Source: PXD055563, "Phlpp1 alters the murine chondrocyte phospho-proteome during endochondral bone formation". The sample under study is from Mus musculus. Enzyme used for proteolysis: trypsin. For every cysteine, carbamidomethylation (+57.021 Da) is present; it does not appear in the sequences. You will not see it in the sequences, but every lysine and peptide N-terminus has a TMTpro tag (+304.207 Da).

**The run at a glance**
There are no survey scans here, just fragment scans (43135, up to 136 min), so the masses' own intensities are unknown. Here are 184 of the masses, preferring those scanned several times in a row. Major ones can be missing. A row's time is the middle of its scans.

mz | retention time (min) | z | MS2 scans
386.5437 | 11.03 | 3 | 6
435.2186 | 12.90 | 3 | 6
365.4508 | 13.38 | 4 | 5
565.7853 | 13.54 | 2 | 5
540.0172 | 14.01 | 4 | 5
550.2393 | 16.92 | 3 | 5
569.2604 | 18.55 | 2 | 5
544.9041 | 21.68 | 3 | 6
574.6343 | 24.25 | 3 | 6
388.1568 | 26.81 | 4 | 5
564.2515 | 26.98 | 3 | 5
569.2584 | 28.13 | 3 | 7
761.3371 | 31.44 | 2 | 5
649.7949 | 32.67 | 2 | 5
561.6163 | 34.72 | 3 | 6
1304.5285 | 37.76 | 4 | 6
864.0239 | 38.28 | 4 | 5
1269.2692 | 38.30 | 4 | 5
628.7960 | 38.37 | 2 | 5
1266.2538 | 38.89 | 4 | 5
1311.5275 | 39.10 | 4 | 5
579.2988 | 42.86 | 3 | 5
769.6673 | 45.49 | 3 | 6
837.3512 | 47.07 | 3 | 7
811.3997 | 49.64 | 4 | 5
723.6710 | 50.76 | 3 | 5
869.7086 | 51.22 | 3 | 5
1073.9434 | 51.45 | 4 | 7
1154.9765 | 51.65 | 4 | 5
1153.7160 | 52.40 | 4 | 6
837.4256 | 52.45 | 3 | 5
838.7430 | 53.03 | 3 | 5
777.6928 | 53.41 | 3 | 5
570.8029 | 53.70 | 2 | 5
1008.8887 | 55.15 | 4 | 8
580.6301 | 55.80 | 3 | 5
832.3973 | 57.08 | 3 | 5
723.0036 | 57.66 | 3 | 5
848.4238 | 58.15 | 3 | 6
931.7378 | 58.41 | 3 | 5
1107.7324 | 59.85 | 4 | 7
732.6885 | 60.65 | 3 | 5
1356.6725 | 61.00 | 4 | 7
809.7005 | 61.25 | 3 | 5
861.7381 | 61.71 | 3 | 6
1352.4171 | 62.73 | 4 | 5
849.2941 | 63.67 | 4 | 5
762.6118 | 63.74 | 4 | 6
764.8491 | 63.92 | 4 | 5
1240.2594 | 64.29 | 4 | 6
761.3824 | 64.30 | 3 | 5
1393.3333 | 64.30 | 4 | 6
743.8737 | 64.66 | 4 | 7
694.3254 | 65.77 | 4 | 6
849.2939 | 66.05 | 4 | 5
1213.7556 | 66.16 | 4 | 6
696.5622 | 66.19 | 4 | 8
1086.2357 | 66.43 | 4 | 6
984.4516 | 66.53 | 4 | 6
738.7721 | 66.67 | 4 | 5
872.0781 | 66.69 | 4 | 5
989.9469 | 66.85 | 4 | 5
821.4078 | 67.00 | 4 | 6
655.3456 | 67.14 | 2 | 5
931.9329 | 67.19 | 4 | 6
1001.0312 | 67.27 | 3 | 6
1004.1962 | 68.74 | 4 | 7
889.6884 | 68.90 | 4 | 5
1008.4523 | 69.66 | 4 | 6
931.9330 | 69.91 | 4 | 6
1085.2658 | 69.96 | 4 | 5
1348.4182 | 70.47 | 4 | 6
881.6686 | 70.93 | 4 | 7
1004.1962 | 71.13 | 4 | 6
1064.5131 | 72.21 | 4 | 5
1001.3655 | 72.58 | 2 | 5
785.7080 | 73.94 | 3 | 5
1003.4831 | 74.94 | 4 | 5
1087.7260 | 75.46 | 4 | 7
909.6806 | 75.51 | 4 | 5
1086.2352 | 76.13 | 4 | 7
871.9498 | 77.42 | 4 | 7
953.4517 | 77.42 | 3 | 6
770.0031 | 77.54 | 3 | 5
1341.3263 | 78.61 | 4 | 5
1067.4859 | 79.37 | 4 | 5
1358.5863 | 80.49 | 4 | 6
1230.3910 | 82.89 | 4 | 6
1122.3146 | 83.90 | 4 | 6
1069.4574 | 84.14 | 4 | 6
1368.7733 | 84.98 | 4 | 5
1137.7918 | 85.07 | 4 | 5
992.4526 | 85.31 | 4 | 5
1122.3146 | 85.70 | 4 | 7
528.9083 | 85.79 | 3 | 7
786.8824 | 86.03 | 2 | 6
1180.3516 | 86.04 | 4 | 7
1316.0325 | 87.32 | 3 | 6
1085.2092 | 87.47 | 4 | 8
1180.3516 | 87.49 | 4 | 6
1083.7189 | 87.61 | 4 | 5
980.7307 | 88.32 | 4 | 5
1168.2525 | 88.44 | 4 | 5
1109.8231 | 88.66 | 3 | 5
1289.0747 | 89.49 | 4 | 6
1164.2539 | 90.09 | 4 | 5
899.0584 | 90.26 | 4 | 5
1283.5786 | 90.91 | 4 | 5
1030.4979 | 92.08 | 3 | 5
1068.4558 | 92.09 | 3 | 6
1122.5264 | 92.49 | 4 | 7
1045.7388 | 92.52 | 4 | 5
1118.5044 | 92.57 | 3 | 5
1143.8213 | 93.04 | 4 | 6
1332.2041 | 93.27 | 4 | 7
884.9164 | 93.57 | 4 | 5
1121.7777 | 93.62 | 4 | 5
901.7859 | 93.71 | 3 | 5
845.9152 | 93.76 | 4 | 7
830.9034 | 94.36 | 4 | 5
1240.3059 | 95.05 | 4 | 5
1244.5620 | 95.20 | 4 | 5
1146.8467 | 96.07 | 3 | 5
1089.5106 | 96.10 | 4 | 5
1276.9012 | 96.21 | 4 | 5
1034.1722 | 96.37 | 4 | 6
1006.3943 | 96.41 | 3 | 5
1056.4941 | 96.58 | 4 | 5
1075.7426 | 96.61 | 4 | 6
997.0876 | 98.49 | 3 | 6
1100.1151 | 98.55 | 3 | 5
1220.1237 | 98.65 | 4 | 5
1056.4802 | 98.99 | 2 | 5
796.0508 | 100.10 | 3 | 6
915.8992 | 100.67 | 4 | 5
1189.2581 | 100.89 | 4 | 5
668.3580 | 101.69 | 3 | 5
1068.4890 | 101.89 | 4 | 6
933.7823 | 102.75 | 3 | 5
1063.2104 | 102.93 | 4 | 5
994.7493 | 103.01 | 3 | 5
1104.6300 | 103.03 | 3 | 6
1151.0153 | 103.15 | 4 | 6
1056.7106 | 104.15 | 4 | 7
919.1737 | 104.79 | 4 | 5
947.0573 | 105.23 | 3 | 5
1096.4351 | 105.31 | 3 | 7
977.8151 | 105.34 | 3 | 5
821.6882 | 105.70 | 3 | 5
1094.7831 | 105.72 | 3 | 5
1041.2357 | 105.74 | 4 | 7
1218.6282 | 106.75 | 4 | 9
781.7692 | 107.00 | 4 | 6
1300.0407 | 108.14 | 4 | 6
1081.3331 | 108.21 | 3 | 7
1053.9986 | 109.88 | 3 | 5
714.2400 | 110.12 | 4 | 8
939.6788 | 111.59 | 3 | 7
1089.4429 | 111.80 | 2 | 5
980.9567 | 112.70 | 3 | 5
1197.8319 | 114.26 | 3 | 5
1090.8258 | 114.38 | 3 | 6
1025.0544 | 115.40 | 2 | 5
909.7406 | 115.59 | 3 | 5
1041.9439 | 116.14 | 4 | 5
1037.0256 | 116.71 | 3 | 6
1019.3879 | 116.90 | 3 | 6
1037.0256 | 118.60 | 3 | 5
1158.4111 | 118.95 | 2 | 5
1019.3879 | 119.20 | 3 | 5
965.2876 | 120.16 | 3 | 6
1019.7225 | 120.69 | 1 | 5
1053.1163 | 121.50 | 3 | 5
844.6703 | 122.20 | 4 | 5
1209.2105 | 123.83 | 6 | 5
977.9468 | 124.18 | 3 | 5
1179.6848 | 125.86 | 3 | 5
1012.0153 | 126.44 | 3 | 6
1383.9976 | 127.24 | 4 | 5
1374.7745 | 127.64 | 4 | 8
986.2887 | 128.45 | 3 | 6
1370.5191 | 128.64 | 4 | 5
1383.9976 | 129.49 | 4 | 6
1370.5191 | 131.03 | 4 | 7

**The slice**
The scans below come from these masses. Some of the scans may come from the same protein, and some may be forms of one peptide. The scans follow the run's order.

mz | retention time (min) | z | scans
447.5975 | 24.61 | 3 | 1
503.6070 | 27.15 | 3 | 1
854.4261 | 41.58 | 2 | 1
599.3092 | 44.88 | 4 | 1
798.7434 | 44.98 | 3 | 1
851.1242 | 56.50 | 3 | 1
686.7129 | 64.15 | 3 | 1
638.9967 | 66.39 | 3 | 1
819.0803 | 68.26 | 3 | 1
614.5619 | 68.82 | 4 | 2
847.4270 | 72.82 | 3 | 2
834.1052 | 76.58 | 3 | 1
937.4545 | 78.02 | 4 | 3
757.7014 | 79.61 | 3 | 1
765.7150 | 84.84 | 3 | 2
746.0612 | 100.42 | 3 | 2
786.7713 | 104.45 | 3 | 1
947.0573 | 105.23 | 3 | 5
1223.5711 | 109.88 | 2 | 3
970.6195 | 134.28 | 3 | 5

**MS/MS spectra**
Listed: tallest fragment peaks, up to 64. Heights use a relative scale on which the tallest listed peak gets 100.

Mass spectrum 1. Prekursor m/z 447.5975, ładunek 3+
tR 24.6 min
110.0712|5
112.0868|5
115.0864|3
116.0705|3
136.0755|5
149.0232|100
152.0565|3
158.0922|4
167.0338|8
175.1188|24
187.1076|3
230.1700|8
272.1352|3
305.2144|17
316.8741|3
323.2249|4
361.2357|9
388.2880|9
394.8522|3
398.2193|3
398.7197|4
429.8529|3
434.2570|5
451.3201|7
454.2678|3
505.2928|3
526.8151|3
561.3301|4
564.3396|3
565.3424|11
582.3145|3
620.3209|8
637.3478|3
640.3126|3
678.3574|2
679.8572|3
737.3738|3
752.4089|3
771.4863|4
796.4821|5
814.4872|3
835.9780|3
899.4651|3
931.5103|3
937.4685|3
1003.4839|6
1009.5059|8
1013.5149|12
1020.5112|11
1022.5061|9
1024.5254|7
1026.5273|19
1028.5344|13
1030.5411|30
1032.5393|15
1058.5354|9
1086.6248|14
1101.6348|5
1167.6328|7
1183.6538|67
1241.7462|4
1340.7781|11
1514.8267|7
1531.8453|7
Fragment matches: y1 175.1188, whole tag 305.2144, parent 1340.7781, y4 2+ 361.2357, b3 620.3209, b1 434.2570, immonium R-NH3 112.0868, y1-NH3 158.0922, y6 2+ 454.2678
Rank 1: EEGGGKR
P(correct): 85%

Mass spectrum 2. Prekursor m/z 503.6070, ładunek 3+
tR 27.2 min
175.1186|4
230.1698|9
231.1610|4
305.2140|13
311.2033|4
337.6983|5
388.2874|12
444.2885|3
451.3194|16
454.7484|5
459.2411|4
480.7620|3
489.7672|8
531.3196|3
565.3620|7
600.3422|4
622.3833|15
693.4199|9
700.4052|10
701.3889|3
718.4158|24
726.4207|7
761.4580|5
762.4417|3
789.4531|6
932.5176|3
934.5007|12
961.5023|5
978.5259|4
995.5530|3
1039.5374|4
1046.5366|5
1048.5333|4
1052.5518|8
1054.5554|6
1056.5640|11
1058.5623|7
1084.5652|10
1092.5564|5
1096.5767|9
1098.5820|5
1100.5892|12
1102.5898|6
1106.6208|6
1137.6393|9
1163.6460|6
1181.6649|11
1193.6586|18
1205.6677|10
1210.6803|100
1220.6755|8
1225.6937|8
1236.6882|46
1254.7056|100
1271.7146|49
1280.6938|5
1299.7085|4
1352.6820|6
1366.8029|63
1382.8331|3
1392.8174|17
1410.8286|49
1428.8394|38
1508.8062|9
Fragment matches: b4-H3PO4 718.4158, y1 451.3194, y3 622.3833, whole tag 305.2140, parent 1508.8062, y4 693.4199, y2 565.3620, b5-H3PO4 789.4531, b1 2+ 231.1610, y5-H3PO4 762.4417, b7-H3PO4 2+ 480.7620, b2-NH3 531.3196
Rank 1: RSTS(ph)AGNK
P(correct): 65%
Lower-ranked matches: RST(ph)SAGNK (20%)
Positional isomers that this scan does not fully resolve.

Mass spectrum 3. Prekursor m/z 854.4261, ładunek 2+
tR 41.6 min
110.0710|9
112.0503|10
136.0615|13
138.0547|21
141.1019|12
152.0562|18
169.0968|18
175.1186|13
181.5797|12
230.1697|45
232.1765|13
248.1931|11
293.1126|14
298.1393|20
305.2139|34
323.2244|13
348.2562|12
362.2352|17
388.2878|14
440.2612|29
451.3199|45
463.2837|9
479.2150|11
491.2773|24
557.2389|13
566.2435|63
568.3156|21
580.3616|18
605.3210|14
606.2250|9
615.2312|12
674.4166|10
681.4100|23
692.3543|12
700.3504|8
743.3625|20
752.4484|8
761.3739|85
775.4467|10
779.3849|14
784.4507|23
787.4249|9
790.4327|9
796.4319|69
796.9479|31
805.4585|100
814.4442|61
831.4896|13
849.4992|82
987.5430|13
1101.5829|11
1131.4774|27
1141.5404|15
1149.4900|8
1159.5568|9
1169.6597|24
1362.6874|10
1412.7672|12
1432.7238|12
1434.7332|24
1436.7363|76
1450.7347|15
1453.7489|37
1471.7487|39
Fragment matches: b6-H3PO4 761.3739, y5 849.4992, y1 451.3199, whole tag 305.2139, b2 491.2773, y3 681.4100, y2 580.3616, b1 362.2352, b4 605.3210, y5-H2O 831.4896, b5 692.3543, a2 463.2837, b10-H3PO4 1159.5568, y4 752.4484
Rank 1: GEGGSS(ph)PATEK
P(correct): 98%

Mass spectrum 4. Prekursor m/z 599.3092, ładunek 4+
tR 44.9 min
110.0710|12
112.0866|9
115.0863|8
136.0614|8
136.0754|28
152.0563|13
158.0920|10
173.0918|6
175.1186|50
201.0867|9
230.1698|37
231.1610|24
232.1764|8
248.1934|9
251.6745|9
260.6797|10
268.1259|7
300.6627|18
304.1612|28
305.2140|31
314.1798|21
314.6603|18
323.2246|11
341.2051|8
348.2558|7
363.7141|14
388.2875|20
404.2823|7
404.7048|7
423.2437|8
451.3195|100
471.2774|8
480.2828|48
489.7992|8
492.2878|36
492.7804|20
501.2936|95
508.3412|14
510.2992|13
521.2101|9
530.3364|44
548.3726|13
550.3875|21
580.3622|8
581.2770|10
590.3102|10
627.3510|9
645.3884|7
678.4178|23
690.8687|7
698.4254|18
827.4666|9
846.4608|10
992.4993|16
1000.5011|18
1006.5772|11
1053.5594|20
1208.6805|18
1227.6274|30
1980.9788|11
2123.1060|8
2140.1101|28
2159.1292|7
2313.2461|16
Fragment matches: y1 175.1186, b2-H3PO4 530.3364, whole tag 305.2140, y2 304.1612, b1 2+ 231.1610, y7 1208.6805, b2 2+ 314.6603, y1-NH3 158.0920, immonium R-NH3 112.0866, y5 2+ 489.7992, b4-H2O 2+ 404.7048, y9 2+ 690.8687
Rank 1: RS(ph)PTSTGDTELKEER
P(correct): 95%

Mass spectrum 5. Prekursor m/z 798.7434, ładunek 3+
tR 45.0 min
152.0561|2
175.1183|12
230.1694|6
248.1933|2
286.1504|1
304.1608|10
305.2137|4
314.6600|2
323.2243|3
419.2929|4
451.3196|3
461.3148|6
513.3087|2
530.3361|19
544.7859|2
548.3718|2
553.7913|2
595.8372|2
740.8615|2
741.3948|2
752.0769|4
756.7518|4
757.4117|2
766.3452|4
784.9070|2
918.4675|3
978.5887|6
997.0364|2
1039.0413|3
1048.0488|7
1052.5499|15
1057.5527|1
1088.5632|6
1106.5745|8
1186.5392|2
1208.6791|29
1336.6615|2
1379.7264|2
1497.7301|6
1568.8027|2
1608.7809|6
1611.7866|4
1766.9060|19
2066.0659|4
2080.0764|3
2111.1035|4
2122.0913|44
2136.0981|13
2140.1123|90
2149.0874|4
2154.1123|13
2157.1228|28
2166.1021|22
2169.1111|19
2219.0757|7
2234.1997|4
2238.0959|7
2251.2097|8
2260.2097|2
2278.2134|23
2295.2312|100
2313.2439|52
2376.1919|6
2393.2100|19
Same neutral mass as scan 4, in a different charge state and at about the same time. Shared peaks include that scan's b2 2+, y1, y2 and y7.
Fragment matches: y7 1208.6791, y13 1766.9060, b2-H3PO4 530.3361, y1 175.1183, y2 304.1608, y5 978.5887, b1 461.3148, b8-H3PO4 1088.5632, whole tag 305.2137, y14-H3PO4 2+ 918.4675, b8 1186.5392, b13-H3PO4 2+ 997.0364, y11 2+ 784.9070, b2 2+ 314.6600, b8-H3PO4 2+ 544.7859, y10 2+ 741.3948, y11 1568.8027, y7-H2O 2+ 595.8372, y2-H2O 286.1504
Rank 1: RS(ph)PTSTGDTELKEER
P(correct): 99%

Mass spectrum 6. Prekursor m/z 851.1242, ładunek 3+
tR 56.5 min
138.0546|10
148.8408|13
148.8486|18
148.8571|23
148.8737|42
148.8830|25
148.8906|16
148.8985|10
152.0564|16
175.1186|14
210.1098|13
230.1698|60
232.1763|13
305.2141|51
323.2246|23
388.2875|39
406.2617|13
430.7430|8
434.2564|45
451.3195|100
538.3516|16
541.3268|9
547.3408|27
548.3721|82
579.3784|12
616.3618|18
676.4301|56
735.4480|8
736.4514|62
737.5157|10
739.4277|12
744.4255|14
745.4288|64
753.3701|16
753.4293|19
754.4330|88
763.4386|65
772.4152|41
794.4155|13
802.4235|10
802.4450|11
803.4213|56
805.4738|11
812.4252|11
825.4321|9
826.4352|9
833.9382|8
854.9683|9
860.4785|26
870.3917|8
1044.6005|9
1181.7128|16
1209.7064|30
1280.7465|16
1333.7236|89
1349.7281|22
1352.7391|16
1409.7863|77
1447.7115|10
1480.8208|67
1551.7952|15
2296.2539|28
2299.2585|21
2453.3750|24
Fragment matches: y1 451.3195, b7 1409.7863, b8 1480.8208, y3 676.4301, whole tag 305.2141, b5 1209.7064, y5-H3PO4 860.4785, b6 1280.7465, a5 1181.7128, y2 579.3784, b1 737.5157, b10 2+ 854.9683, b4 2+ 541.3268, y7-H3PO4 1044.6005, y5-H3PO4 2+ 430.7430
Rank 1: KSEQQAEALDS(ph)PQK
P(correct): 99%

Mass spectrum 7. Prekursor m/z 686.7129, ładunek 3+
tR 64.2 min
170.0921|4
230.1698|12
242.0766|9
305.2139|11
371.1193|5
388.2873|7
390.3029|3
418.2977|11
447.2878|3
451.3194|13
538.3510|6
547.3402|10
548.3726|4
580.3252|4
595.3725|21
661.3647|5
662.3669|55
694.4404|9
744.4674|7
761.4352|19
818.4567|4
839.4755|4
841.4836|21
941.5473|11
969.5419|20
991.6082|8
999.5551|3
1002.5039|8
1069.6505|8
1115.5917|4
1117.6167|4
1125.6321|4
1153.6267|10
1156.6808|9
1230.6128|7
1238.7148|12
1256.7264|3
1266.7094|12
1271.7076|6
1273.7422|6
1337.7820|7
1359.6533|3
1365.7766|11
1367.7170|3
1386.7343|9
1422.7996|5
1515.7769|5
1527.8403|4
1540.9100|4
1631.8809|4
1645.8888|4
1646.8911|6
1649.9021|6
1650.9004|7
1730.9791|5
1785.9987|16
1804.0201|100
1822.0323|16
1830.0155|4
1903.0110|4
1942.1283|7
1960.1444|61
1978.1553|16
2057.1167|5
Fragment matches: y3 595.3725, b5-H3PO4 841.4836, b6-H3PO4 969.5419, y1 451.3194, b9-H3PO4 1266.7094, b10-H3PO4 1365.7766, whole tag 305.2139, b8-H3PO4 1153.6267, y4 694.4404, y7 991.6082, y2 538.3510, b11-H3PO4 1422.7996, y12-H3PO4 1540.9100, y10-H2O 1367.7170
Rank 1: DRPVS(ph)QPSLVGSK
P(correct): 95%

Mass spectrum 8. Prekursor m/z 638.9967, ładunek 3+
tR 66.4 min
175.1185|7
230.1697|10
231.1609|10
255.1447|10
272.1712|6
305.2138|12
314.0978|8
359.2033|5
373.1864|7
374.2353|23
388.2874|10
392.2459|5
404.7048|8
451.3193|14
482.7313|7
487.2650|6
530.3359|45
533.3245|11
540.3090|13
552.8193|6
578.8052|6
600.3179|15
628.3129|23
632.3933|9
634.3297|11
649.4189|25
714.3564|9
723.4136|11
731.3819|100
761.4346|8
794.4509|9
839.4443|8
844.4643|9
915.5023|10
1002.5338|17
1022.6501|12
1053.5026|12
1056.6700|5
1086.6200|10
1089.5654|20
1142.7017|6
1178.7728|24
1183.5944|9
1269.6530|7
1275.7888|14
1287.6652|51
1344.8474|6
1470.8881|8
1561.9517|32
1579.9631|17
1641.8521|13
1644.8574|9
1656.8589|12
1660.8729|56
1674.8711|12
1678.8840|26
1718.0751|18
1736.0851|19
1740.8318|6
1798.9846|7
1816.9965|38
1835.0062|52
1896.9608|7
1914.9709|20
Fragment matches: y6 731.3819, y12 1287.6652, b2-H3PO4 530.3359, b2 628.3129, y10 1089.5654, parent 1914.9709, y9 1002.5338, a2 600.3179, whole tag 305.2138, b7-H2O 1053.5026, y5 634.3297, y2-NH3 255.1447, b8-H3PO4 1086.6200, y8 915.5023, b1 2+ 231.1609, y7 844.4643, y6-NH3 714.3564, b4-H2O 2+ 404.7048, y12-H2O 1269.6530, int(PFQ) 373.1864, y1 175.1185, y2 272.1712, y4 487.2650, y3 359.2033
Rank 1: RS(ph)PTSSAIPFQSPR
P(correct): 99%

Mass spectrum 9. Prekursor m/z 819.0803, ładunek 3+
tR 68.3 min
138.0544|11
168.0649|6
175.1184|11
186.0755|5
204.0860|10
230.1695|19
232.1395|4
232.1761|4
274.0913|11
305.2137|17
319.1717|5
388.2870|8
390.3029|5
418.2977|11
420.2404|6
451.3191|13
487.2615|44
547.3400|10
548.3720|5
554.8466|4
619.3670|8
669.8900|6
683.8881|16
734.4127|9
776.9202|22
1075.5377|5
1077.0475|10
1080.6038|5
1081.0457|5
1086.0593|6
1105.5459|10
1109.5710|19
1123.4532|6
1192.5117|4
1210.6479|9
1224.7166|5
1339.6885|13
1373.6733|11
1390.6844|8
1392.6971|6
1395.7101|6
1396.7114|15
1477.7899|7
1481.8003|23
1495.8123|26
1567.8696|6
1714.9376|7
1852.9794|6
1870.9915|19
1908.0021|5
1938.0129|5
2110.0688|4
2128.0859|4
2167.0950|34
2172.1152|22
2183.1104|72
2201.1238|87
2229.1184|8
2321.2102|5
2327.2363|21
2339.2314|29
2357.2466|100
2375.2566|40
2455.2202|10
Fragment matches: y5 487.2615, b11-H3PO4 1870.9915, whole tag 305.2137, y1 175.1184, parent 2455.2202, y11-H3PO4 1105.5459, y13-H3PO4 1390.6844, b9 1714.9376, b1 420.2404, b8 1567.8696, y3 319.1717, y15-H3PO4 1938.0129, y2 232.1395
Rank 1: DKDREPFAFSS(ph)PASGR
P(correct): 90%
Lower-ranked matches: DKDREPFAFS(ph)SPASGR (10%)
Positional isomers that this scan does not fully resolve.

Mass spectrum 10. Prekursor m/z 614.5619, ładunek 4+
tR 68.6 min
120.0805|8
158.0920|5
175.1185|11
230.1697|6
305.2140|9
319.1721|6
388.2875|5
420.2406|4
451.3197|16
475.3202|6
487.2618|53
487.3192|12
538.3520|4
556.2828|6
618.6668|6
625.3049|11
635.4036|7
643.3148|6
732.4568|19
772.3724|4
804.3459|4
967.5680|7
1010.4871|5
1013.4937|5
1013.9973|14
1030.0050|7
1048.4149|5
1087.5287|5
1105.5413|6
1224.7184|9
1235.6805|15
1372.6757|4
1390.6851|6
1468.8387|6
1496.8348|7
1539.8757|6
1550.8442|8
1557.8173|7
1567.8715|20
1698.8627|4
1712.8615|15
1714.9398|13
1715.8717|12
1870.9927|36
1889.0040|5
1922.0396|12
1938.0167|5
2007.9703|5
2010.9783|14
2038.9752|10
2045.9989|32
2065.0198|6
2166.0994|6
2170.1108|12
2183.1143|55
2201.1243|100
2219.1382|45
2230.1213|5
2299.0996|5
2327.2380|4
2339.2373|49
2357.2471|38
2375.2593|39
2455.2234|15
The same neutral mass as scan 9, at another charge and at about the same time. The peaks in common include that scan's b1, b8, b9, y1, y3 and y5.
Fragment matches: y5 487.2618, b11-H3PO4 1870.9927, b8 1567.8715, b5-NH3 1235.6805, parent 2455.2234, b9 1714.9398, y1 175.1185, whole tag 305.2140, immonium F 120.0805, b8-NH3 1550.8442, b7 1496.8348, b3 967.5680, y11-H3PO4 1105.5413, a8 1539.8757, y7-H3PO4 643.3148, y3 319.1721, a7 1468.8387, y6-H3PO4 556.2828, y13-H3PO4 1390.6851, y15-H3PO4 1938.0167, y1-NH3 158.0920, b1 420.2406
Rank 1: DKDREPFAFSS(ph)PASGR
P(correct): 90%
Lower-ranked matches: DKDREPFAFS(ph)SPASGR (5%)
Positional isomers that this scan does not fully resolve.

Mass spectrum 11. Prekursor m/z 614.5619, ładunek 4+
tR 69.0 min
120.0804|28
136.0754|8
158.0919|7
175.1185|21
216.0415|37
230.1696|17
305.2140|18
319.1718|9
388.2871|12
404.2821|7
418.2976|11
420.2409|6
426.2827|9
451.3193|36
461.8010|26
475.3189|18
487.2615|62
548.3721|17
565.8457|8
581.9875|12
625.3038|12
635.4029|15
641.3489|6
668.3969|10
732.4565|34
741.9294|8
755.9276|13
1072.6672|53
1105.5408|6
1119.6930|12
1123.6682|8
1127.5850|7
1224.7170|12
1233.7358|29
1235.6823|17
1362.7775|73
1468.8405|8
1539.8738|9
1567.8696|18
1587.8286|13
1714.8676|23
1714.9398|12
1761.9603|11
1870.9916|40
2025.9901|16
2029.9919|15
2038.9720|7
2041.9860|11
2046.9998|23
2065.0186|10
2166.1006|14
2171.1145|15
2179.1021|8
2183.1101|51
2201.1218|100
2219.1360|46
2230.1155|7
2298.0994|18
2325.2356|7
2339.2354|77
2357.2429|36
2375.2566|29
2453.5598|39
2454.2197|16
The same precursor as scan 10 and at about the same time. The peaks in common include scan 10's b1, b8, b9, y1, y3 and y5.
Fragment matches: y5 487.2615, b11-H3PO4 1870.9916, immonium F 120.0804, y1 175.1185, b8 1567.8696, whole tag 305.2140, b5-NH3 1235.6823, b9 1714.9398, a8 1539.8738, y3 319.1718, b4 1123.6682, y1-NH3 158.0919, b1 420.2409, y11-H3PO4 1105.5408
Rank 1: DKDREPFAFSS(ph)PASGR
P(correct): 80%
Lower-ranked matches: DKDREPFAFS(ph)SPASGR (20%)
Positional isomers that this scan does not fully resolve.

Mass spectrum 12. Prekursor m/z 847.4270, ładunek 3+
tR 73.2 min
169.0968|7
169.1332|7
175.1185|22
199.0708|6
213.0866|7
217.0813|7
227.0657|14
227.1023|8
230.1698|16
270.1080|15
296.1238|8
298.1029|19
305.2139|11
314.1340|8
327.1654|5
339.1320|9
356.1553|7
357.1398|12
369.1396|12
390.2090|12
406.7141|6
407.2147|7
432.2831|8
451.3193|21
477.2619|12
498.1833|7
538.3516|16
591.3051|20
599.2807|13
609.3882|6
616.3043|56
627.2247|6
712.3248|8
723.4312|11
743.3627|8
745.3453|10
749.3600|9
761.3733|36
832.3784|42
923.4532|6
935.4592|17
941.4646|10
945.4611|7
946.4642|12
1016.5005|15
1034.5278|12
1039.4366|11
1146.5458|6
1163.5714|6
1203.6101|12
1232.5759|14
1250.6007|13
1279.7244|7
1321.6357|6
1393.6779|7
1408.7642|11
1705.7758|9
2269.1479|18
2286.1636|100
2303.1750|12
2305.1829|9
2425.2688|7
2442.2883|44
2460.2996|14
Fragment matches: y1 175.1185, y8 935.4592, y11 1250.6007, y9 1034.5278, b9-H3PO4 1408.7642, whole tag 305.2139, y17-H3PO4 1705.7758, y6 749.3600, b3-H3PO4 2+ 432.2831, b8-H3PO4 1279.7244, y10 1163.5714, y10-NH3 1146.5458, y12 1321.6357
Rank 1: KGS(ph)SGNASEVSVACLTER
P(correct): 90%
Lower-ranked matches: KGSS(ph)GNASEVSVACLTER (5%)
Positional isomers that this scan does not fully resolve.

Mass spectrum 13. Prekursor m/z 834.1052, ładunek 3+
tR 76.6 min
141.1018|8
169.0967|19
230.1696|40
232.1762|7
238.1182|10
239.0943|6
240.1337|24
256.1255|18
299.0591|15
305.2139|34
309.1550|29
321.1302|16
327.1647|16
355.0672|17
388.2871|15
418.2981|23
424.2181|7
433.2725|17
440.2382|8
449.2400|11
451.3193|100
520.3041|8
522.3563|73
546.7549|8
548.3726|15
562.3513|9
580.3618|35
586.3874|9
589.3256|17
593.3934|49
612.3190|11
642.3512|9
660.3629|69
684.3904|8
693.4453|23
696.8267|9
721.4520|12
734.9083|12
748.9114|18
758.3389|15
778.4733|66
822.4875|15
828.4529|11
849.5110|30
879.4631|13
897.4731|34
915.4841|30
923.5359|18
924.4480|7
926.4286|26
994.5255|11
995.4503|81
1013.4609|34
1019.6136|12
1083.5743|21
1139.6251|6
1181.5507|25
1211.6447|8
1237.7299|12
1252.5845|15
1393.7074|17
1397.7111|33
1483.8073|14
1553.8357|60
Fragment matches: y1 451.3193, b7-H2O 995.4503, y2 522.3563, b4-H3PO4 660.3629, y5 778.4733, b15-H3PO4 1553.8357, y3 593.3934, whole tag 305.2139, b7 1013.4609, y6 849.5110, b7-H3PO4 915.4841, b6 926.4286, b9 1181.5507, int(APA) 240.1337, b9-H3PO4 1083.5743, int(AP) 169.0967, b1 433.2725, b3-H3PO4 589.3256, int(APAS) 327.1647, b10 1252.5845, b4 758.3389, y4 721.4520, y8 1019.6136, b6-H3PO4 828.4529, b2 520.3041, int(AP-CO) 141.1018, int(PASPA) 424.2181
Rank 1: QSS(ph)APASPAASAAGLAGQAAK
P(correct): 95%

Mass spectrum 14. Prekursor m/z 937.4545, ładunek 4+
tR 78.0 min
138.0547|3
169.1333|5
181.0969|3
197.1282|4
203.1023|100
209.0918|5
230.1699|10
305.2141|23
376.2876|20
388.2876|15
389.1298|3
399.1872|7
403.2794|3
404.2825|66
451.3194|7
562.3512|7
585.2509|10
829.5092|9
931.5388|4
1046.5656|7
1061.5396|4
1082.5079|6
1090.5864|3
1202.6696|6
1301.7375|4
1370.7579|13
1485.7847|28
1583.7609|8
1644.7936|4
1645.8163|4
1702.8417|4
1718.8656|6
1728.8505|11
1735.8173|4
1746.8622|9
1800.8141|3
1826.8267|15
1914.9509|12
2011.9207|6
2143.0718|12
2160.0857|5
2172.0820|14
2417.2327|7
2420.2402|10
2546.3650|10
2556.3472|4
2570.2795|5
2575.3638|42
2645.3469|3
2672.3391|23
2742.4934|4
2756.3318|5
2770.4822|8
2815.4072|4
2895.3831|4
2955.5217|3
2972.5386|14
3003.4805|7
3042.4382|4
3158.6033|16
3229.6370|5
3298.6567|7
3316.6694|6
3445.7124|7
Fragment matches: y2 203.1023, b1 404.2825, b18-H3PO4 2575.3638, b11-H3PO4 1485.7847, whole tag 305.2141, a1 376.2876, b13-H2O 1826.8267, b10-H3PO4 1370.7579, b17-H3PO4 2143.0718, b15-H3PO4 1914.9509, int(PVSDAD) 585.2509, b13-H3PO4 1746.8622, int(PAVEK) 829.5092, b11 1583.7609, int(EK) 562.3512, b7 1046.5656, int(PVSD) 399.1872, b8 1202.6696, int(PV-CO) 169.1333, b12-H3PO4 1645.8163, b9 1301.7375, b6 931.5388, int(PV) 197.1282, int(SDAD) 389.1298
Rank 1: VPTTVEDRVS(ph)DCTPAVEKPVSDADASEPS
P(correct): 90%

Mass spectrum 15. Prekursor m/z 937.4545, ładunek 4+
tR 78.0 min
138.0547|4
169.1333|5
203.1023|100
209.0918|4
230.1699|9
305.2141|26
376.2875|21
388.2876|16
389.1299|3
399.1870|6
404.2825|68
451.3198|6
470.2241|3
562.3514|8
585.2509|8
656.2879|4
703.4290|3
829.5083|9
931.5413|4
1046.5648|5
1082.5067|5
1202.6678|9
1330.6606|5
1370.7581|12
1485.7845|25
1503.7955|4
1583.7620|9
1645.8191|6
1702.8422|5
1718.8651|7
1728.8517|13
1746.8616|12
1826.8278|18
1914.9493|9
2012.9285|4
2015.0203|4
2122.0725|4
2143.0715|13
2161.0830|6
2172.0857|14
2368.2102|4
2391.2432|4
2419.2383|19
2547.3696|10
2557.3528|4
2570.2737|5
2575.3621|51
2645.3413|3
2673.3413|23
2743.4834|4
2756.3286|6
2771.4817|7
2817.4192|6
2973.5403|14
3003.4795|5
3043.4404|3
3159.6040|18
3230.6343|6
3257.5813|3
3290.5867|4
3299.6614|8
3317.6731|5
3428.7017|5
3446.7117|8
Same precursor as scan 14 and at about the same time. The peaks in common include scan 14's b1, b6, b7, b8, b11 and y2.
Fragment matches: y2 203.1023, b1 404.2825, b18-H3PO4 2575.3621, whole tag 305.2141, b11-H3PO4 1485.7845, b18 2673.3413, a1 376.2875, b13-H2O 1826.8278, b24-H3PO4 3159.6040, b22-H3PO4 2973.5403, b17-H3PO4 2143.0715, b13-H3PO4 1746.8616, b10-H3PO4 1370.7581, b15-H3PO4 1914.9493, int(PAVEK) 829.5083, b8 1202.6678, b11 1583.7620, int(PVSDAD) 585.2509, int(EK) 562.3514, b27-H3PO4 3446.7117, b20-H3PO4 2771.4817, b12-H3PO4 1645.8191, int(PVSD) 399.1870, b25-H3PO4 3230.6343, b7 1046.5648, b26-H3PO4 3317.6731, b15 2012.9285, b6 931.5413, b24 3257.5813, a18 2645.3413, b4 703.4290, int(SDAD) 389.1299, int(PVSDA) 470.2241
Rank 1: VPTTVEDRVS(ph)DCTPAVEKPVSDADASEPS
P(correct): 95%

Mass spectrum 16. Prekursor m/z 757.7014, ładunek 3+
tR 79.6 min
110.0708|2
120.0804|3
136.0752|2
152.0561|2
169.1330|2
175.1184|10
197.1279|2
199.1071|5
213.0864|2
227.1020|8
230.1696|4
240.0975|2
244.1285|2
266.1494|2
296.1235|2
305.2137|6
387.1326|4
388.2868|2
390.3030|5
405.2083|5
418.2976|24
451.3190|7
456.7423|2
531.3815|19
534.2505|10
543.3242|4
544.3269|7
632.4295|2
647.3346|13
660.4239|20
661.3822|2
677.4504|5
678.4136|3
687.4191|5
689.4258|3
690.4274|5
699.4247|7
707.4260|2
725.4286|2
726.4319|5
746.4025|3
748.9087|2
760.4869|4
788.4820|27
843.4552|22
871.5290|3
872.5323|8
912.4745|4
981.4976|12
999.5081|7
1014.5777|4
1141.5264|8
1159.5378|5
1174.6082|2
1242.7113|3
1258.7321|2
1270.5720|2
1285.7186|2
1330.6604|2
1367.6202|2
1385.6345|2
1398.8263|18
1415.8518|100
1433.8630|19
Fragment matches: b4 788.4820, b1 418.2976, y7 843.4552, b3 660.4239, b2 531.3815, y5 647.3346, y4 534.2505, y1 175.1184, y9-H3PO4 999.5081, whole tag 305.2137, y3 405.2083, a1 390.3030, y10-H3PO4 1159.5378, b6 1014.5777, y8-H3PO4 912.4745, int(PEC) 387.1326, a4 760.4869, y6 746.4025, y12-H3PO4 1385.6345, a3 632.4295, y8-H3PO4 2+ 456.7423, b7 1174.6082, b9-H3PO4 1330.6604
Rank 1: IIEQPECSS(ph)PVIETER
P(correct): 98%

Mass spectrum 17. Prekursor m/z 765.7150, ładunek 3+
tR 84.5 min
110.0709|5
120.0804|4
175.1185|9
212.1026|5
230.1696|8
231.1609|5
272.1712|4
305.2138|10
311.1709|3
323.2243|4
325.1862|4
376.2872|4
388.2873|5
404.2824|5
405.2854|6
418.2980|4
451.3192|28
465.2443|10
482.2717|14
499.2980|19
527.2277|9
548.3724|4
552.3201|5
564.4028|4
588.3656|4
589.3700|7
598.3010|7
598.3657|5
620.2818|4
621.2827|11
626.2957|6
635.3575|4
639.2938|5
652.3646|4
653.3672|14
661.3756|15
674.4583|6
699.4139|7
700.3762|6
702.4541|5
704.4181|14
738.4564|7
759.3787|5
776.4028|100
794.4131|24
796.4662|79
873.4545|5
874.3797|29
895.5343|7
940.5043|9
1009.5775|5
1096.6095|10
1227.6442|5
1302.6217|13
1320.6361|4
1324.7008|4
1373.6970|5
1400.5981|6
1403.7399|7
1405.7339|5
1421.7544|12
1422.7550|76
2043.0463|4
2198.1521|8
Fragment matches: b4-H3PO4 776.4028, y7 796.4662, b4 874.3797, y4 499.2980, b3-H3PO4 661.3756, y4-NH3 482.2717, b9-H3PO4 1302.6217, y13 1421.7544, whole tag 305.2138, y10 1096.6095, y1 175.1185, int(PPMSN) 527.2277, y6 699.4139, y8 895.5343, y13-H2O 1403.7399, int(PPMSNV) 626.2957, b9 1400.5981, b1 2+ 231.1609, b5-H3PO4 873.4545, y9 1009.5775, int(PN) 212.1026, y5 598.3657, y11 1227.6442, y12 1324.7008, int(PNL) 325.1862, int(NVP) 311.1709
Rank 1: RMS(ph)DPPMSNVPTVPNLR
P(correct): 99%

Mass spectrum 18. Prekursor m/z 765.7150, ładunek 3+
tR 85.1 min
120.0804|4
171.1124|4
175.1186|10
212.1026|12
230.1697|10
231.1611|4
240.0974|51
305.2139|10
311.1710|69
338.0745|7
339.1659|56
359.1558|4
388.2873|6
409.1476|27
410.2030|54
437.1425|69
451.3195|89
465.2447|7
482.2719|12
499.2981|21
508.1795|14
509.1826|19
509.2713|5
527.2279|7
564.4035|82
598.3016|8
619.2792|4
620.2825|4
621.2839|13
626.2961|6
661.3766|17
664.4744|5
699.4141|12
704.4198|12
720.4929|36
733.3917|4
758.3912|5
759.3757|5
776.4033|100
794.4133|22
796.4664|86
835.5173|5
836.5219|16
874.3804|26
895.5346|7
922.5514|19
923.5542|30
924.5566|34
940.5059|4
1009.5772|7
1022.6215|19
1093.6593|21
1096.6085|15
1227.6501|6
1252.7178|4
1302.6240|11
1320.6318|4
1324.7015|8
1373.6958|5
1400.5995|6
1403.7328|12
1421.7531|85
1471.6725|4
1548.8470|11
The same precursor as scan 17. Recurring here: that scan's y6, y7, y8, y9, y10, y11, y12 and y13.
Fragment matches: b4-H3PO4 776.4033, y7 796.4664, y13 1421.7531, int(NVP) 311.1710, b4 874.3804, y4 499.2981, b3-H3PO4 661.3766, y10 1096.6085, y6 699.4141, y13-H2O 1403.7328, y4-NH3 482.2719, b9-H3PO4 1302.6240, y1 175.1186, whole tag 305.2139, y12 1324.7015, y9 1009.5772, y8 895.5346, int(PPMSN) 527.2279, int(PPMSNV) 626.2961, b9 1400.5995, y11 1227.6501, int(PTVPN) 509.2713, b1 2+ 231.1611
Rank 1: RMS(ph)DPPMSNVPTVPNLR
P(correct): 99%

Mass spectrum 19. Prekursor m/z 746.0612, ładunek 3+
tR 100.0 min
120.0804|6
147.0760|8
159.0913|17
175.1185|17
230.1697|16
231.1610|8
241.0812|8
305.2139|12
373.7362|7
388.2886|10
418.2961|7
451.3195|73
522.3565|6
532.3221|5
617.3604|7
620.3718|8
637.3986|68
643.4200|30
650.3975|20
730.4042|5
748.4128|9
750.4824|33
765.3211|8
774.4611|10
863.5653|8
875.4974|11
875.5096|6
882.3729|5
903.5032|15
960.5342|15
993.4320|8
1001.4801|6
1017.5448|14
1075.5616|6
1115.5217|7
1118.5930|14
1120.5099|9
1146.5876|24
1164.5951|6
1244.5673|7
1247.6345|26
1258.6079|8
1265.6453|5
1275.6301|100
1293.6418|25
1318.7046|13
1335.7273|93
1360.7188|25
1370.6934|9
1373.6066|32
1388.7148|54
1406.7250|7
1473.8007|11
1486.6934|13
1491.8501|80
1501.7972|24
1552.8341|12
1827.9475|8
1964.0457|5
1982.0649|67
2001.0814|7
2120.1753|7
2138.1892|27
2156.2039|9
Fragment matches: b8-H3PO4 1275.6301, y1 451.3195, y2 637.3986, b9-H3PO4 1388.7148, y3 750.4824, b8 1373.6066, b3-H3PO4 643.4200, b7-H3PO4 1146.5876, b10-H3PO4 1501.7972, immonium W 159.0913, b5-H3PO4 903.5032, parent 2+ 1118.5930, b6-H3PO4 1017.5448, b9 1486.6934, whole tag 305.2139, b4-H3PO4 774.4611, y2-NH3 620.3718, y4 863.5653, b1 2+ 231.1610, b7 1244.5673, b6 1115.5217, b5 1001.4801
Rank 1: RLS(ph)MENEELLWK
P(correct): 99%

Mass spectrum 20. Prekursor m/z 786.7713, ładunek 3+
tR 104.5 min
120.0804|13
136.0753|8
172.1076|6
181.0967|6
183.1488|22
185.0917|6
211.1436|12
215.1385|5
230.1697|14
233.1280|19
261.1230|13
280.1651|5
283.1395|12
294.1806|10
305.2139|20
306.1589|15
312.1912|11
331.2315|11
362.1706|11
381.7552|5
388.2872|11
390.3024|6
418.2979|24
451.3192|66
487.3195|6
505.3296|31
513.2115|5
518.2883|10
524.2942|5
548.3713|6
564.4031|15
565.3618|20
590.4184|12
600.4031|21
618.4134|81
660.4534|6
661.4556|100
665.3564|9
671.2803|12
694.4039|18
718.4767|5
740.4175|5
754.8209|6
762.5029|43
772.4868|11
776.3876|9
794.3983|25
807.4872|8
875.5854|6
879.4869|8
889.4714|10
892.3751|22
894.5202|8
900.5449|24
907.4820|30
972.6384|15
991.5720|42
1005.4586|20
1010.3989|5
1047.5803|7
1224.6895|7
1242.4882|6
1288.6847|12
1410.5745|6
Fragment matches: y3 661.4556, b3 618.4134, y1 451.3192, y4 762.5029, b2 505.3296, b1 418.2979, b6 900.5449, int(LP-CO) 183.1488, b3-H2O 600.4031, whole tag 305.2139, y6 972.6384, y2 564.4031, a3 590.4184, int(LP) 211.1436, b10-H3PO4 1288.6847, int(PGQ) 283.1395, int(PIT) 312.1912, b5 772.4868, y3 2+ 331.2315, int(PIT-H2O) 294.1806, b7 1047.5803, b2-H2O 487.3195, a1 390.3024, y5 875.5854, y4 2+ 381.7552, int(IT) 215.1385
Rank 1: ISLPGQM(ox)TGT(ph)PITPLK
P(correct): 85%
Lower-ranked matches: ISLPGQM(ox)T(ph)GTPITPLK (15%)
Positional isomers that this scan does not fully resolve.

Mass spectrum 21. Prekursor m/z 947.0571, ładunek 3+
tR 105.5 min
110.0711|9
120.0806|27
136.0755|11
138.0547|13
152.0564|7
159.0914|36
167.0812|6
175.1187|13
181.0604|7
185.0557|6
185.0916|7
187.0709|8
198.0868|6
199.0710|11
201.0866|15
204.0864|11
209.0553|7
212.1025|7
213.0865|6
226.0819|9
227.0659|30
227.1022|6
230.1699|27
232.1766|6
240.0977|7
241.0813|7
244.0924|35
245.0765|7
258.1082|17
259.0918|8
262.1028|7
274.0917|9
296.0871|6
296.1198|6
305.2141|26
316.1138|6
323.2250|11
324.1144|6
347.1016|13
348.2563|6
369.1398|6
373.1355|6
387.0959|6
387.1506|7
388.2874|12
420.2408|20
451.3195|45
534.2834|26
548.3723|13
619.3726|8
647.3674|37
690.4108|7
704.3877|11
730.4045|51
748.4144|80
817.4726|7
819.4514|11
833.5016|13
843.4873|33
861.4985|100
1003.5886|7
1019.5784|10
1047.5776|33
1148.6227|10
Fragment matches: b5 861.4985, b4 748.4144, b4-H2O 730.4045, b3 647.3674, immonium W 159.0914, y2-H2O 244.0924, b6 1047.5776, b5-H2O 843.4873, b2 534.2834, whole tag 305.2141, b1 420.2408, int(AGE) 258.1082, int(AE) 201.0866, int(CDA) 347.1016, a5 833.5016, b7 1148.6227, a6 1019.5784, a3 619.3726, int(GE) 187.0709, int(EE) 259.0918, int(AGE-H2O) 240.0977, int(EE-H2O) 241.0813, y2 262.1028, y2-NH3 245.0765, int(AGEE) 387.1506, y3-NH3 316.1138, y4-NH3 373.1355
Rank 1: DNLTLWTS(ph)DSAGEECDAAEGAEN
P(correct): 45%
Lower-ranked matches: DNLTLWTSDS(ph)AGEECDAAEGAEN (40%)
Positional isomers that this scan does not fully resolve.

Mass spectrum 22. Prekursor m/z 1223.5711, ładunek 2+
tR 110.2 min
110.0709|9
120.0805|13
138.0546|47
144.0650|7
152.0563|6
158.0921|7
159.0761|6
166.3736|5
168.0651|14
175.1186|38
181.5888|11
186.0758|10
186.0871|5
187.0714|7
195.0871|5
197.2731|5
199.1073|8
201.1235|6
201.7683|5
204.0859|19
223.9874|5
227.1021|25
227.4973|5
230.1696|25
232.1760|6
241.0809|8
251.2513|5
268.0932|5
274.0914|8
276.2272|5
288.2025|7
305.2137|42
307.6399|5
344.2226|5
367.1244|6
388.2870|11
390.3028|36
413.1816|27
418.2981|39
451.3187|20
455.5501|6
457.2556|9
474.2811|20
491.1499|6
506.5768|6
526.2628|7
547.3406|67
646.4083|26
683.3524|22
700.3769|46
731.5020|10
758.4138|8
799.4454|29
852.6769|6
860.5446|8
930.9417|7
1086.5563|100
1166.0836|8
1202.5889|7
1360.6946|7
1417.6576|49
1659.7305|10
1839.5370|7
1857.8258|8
Fragment matches: y9 1086.5563, b2 547.3406, y12 1417.6576, y5 700.3769, whole tag 305.2137, b1 418.2981, y1 175.1186, a1 390.3028, y6 799.4454, int(PEW) 413.1816, b3 646.4083, int(PE) 227.1021, y5-NH3 683.3524, y3 474.2811, y3-NH3 457.2556, int(PE-CO) 199.1073, int(DA) 187.0714, int(PEWL) 526.2628, y2 288.2025, y1-NH3 158.0921, int(AS) 159.0761
Rank 1: LEVT(ph)SDSEDASEVPEWLR
P(correct): 55%
Lower-ranked matches: LEVTS(ph)DSEDASEVPEWLR (40%)
Positional isomers that this scan does not fully resolve.

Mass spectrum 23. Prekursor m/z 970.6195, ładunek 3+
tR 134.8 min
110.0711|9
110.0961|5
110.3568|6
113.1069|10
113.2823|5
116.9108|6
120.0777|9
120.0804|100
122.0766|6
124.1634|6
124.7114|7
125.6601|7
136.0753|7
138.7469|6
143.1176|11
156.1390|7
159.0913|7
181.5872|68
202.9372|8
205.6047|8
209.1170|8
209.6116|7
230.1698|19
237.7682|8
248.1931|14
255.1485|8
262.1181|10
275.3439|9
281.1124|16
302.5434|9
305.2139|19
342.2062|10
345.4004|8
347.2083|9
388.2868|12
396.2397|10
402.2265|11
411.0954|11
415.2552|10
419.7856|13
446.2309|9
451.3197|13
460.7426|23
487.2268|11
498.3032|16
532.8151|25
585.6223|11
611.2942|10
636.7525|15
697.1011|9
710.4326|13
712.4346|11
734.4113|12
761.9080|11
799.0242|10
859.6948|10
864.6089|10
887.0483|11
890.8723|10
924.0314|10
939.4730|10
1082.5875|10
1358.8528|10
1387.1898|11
Fragment matches: no assignments
Rank 1: no peptide assigned

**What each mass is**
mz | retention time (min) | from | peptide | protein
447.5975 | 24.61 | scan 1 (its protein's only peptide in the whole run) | EEGGGKR | Uncharacterized protein (Q8CDT1) (rests on one peptide)
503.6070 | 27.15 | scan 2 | RSTS(ph)AGNK (site uncertain) | Specc1l
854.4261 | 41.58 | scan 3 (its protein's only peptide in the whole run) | GEGGSS(ph)PATEK | Itprid2 (rests on one peptide)
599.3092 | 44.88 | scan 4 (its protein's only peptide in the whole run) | RS(ph)PTSTGDTELKEER | Mark4 (rests on one peptide)
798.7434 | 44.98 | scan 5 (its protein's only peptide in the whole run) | RS(ph)PTSTGDTELKEER | Mark4 (rests on one peptide)
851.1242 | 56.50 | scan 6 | KSEQQAEALDS(ph)PQK | Lrrfip1
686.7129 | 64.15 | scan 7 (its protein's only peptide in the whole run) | DRPVS(ph)QPSLVGSK | Wnk1 (rests on one peptide)
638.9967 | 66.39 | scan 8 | RS(ph)PTSSAIPFQSPR | Mtus1
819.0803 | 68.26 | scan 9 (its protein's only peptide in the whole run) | DKDREPFAFSS(ph)PASGR (site uncertain) | Taf2 (rests on one peptide)
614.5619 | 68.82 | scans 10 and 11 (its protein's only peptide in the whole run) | DKDREPFAFSS(ph)PASGR (site uncertain) | Taf2 (rests on one peptide)
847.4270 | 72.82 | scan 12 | KGS(ph)SGNASEVSVACLTER (site uncertain) | Specc1l
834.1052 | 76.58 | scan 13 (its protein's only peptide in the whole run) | QSS(ph)APASPAASAAGLAGQAAK | Camk2g (rests on one peptide)
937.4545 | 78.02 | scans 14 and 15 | VPTTVEDRVS(ph)DCTPAVEKPVSDADASEPS | Gorasp2
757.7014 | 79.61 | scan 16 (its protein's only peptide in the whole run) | IIEQPECSS(ph)PVIETER | Ap4e1 (rests on one peptide)
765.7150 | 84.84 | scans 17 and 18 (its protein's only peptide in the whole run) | RMS(ph)DPPMSNVPTVPNLR | Sh3bp2 (rests on one peptide)
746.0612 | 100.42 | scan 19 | RLS(ph)MENEELLWK | Mtus1
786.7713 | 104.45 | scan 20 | ISLPGQM(ox)TGT(ph)PITPLK (site uncertain) | Gorasp2
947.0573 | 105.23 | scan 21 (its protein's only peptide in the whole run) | DNLTLWTS(ph)DSAGEECDAAEGAEN (site uncertain) | Ywhaq (rests on one peptide)
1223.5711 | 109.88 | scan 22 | LEVT(ph)SDSEDASEVPEWLR (site uncertain) | Kif13b
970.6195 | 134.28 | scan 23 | unassigned | -

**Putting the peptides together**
- Scans 2 and 12: 2 peptides of Cytospin-A (Specc1l, Q2KN98). These scans cover residues 110-117 and 383-400 of its 1118 residues.
- Scans 8 and 19: 2 peptides of Microtubule-associated tumor suppressor 1 homolog (Mtus1, Q5HZI1). These scans cover residues 1162-1173 and 1184-1197 of its 1210 residues.
- Scans 14, 15 and 20: 2 peptides of Golgi reassembly-stacking protein 2 (Gorasp2, Q99JX3). These scans cover residues 213-228 and 423-451 of its 451 residues.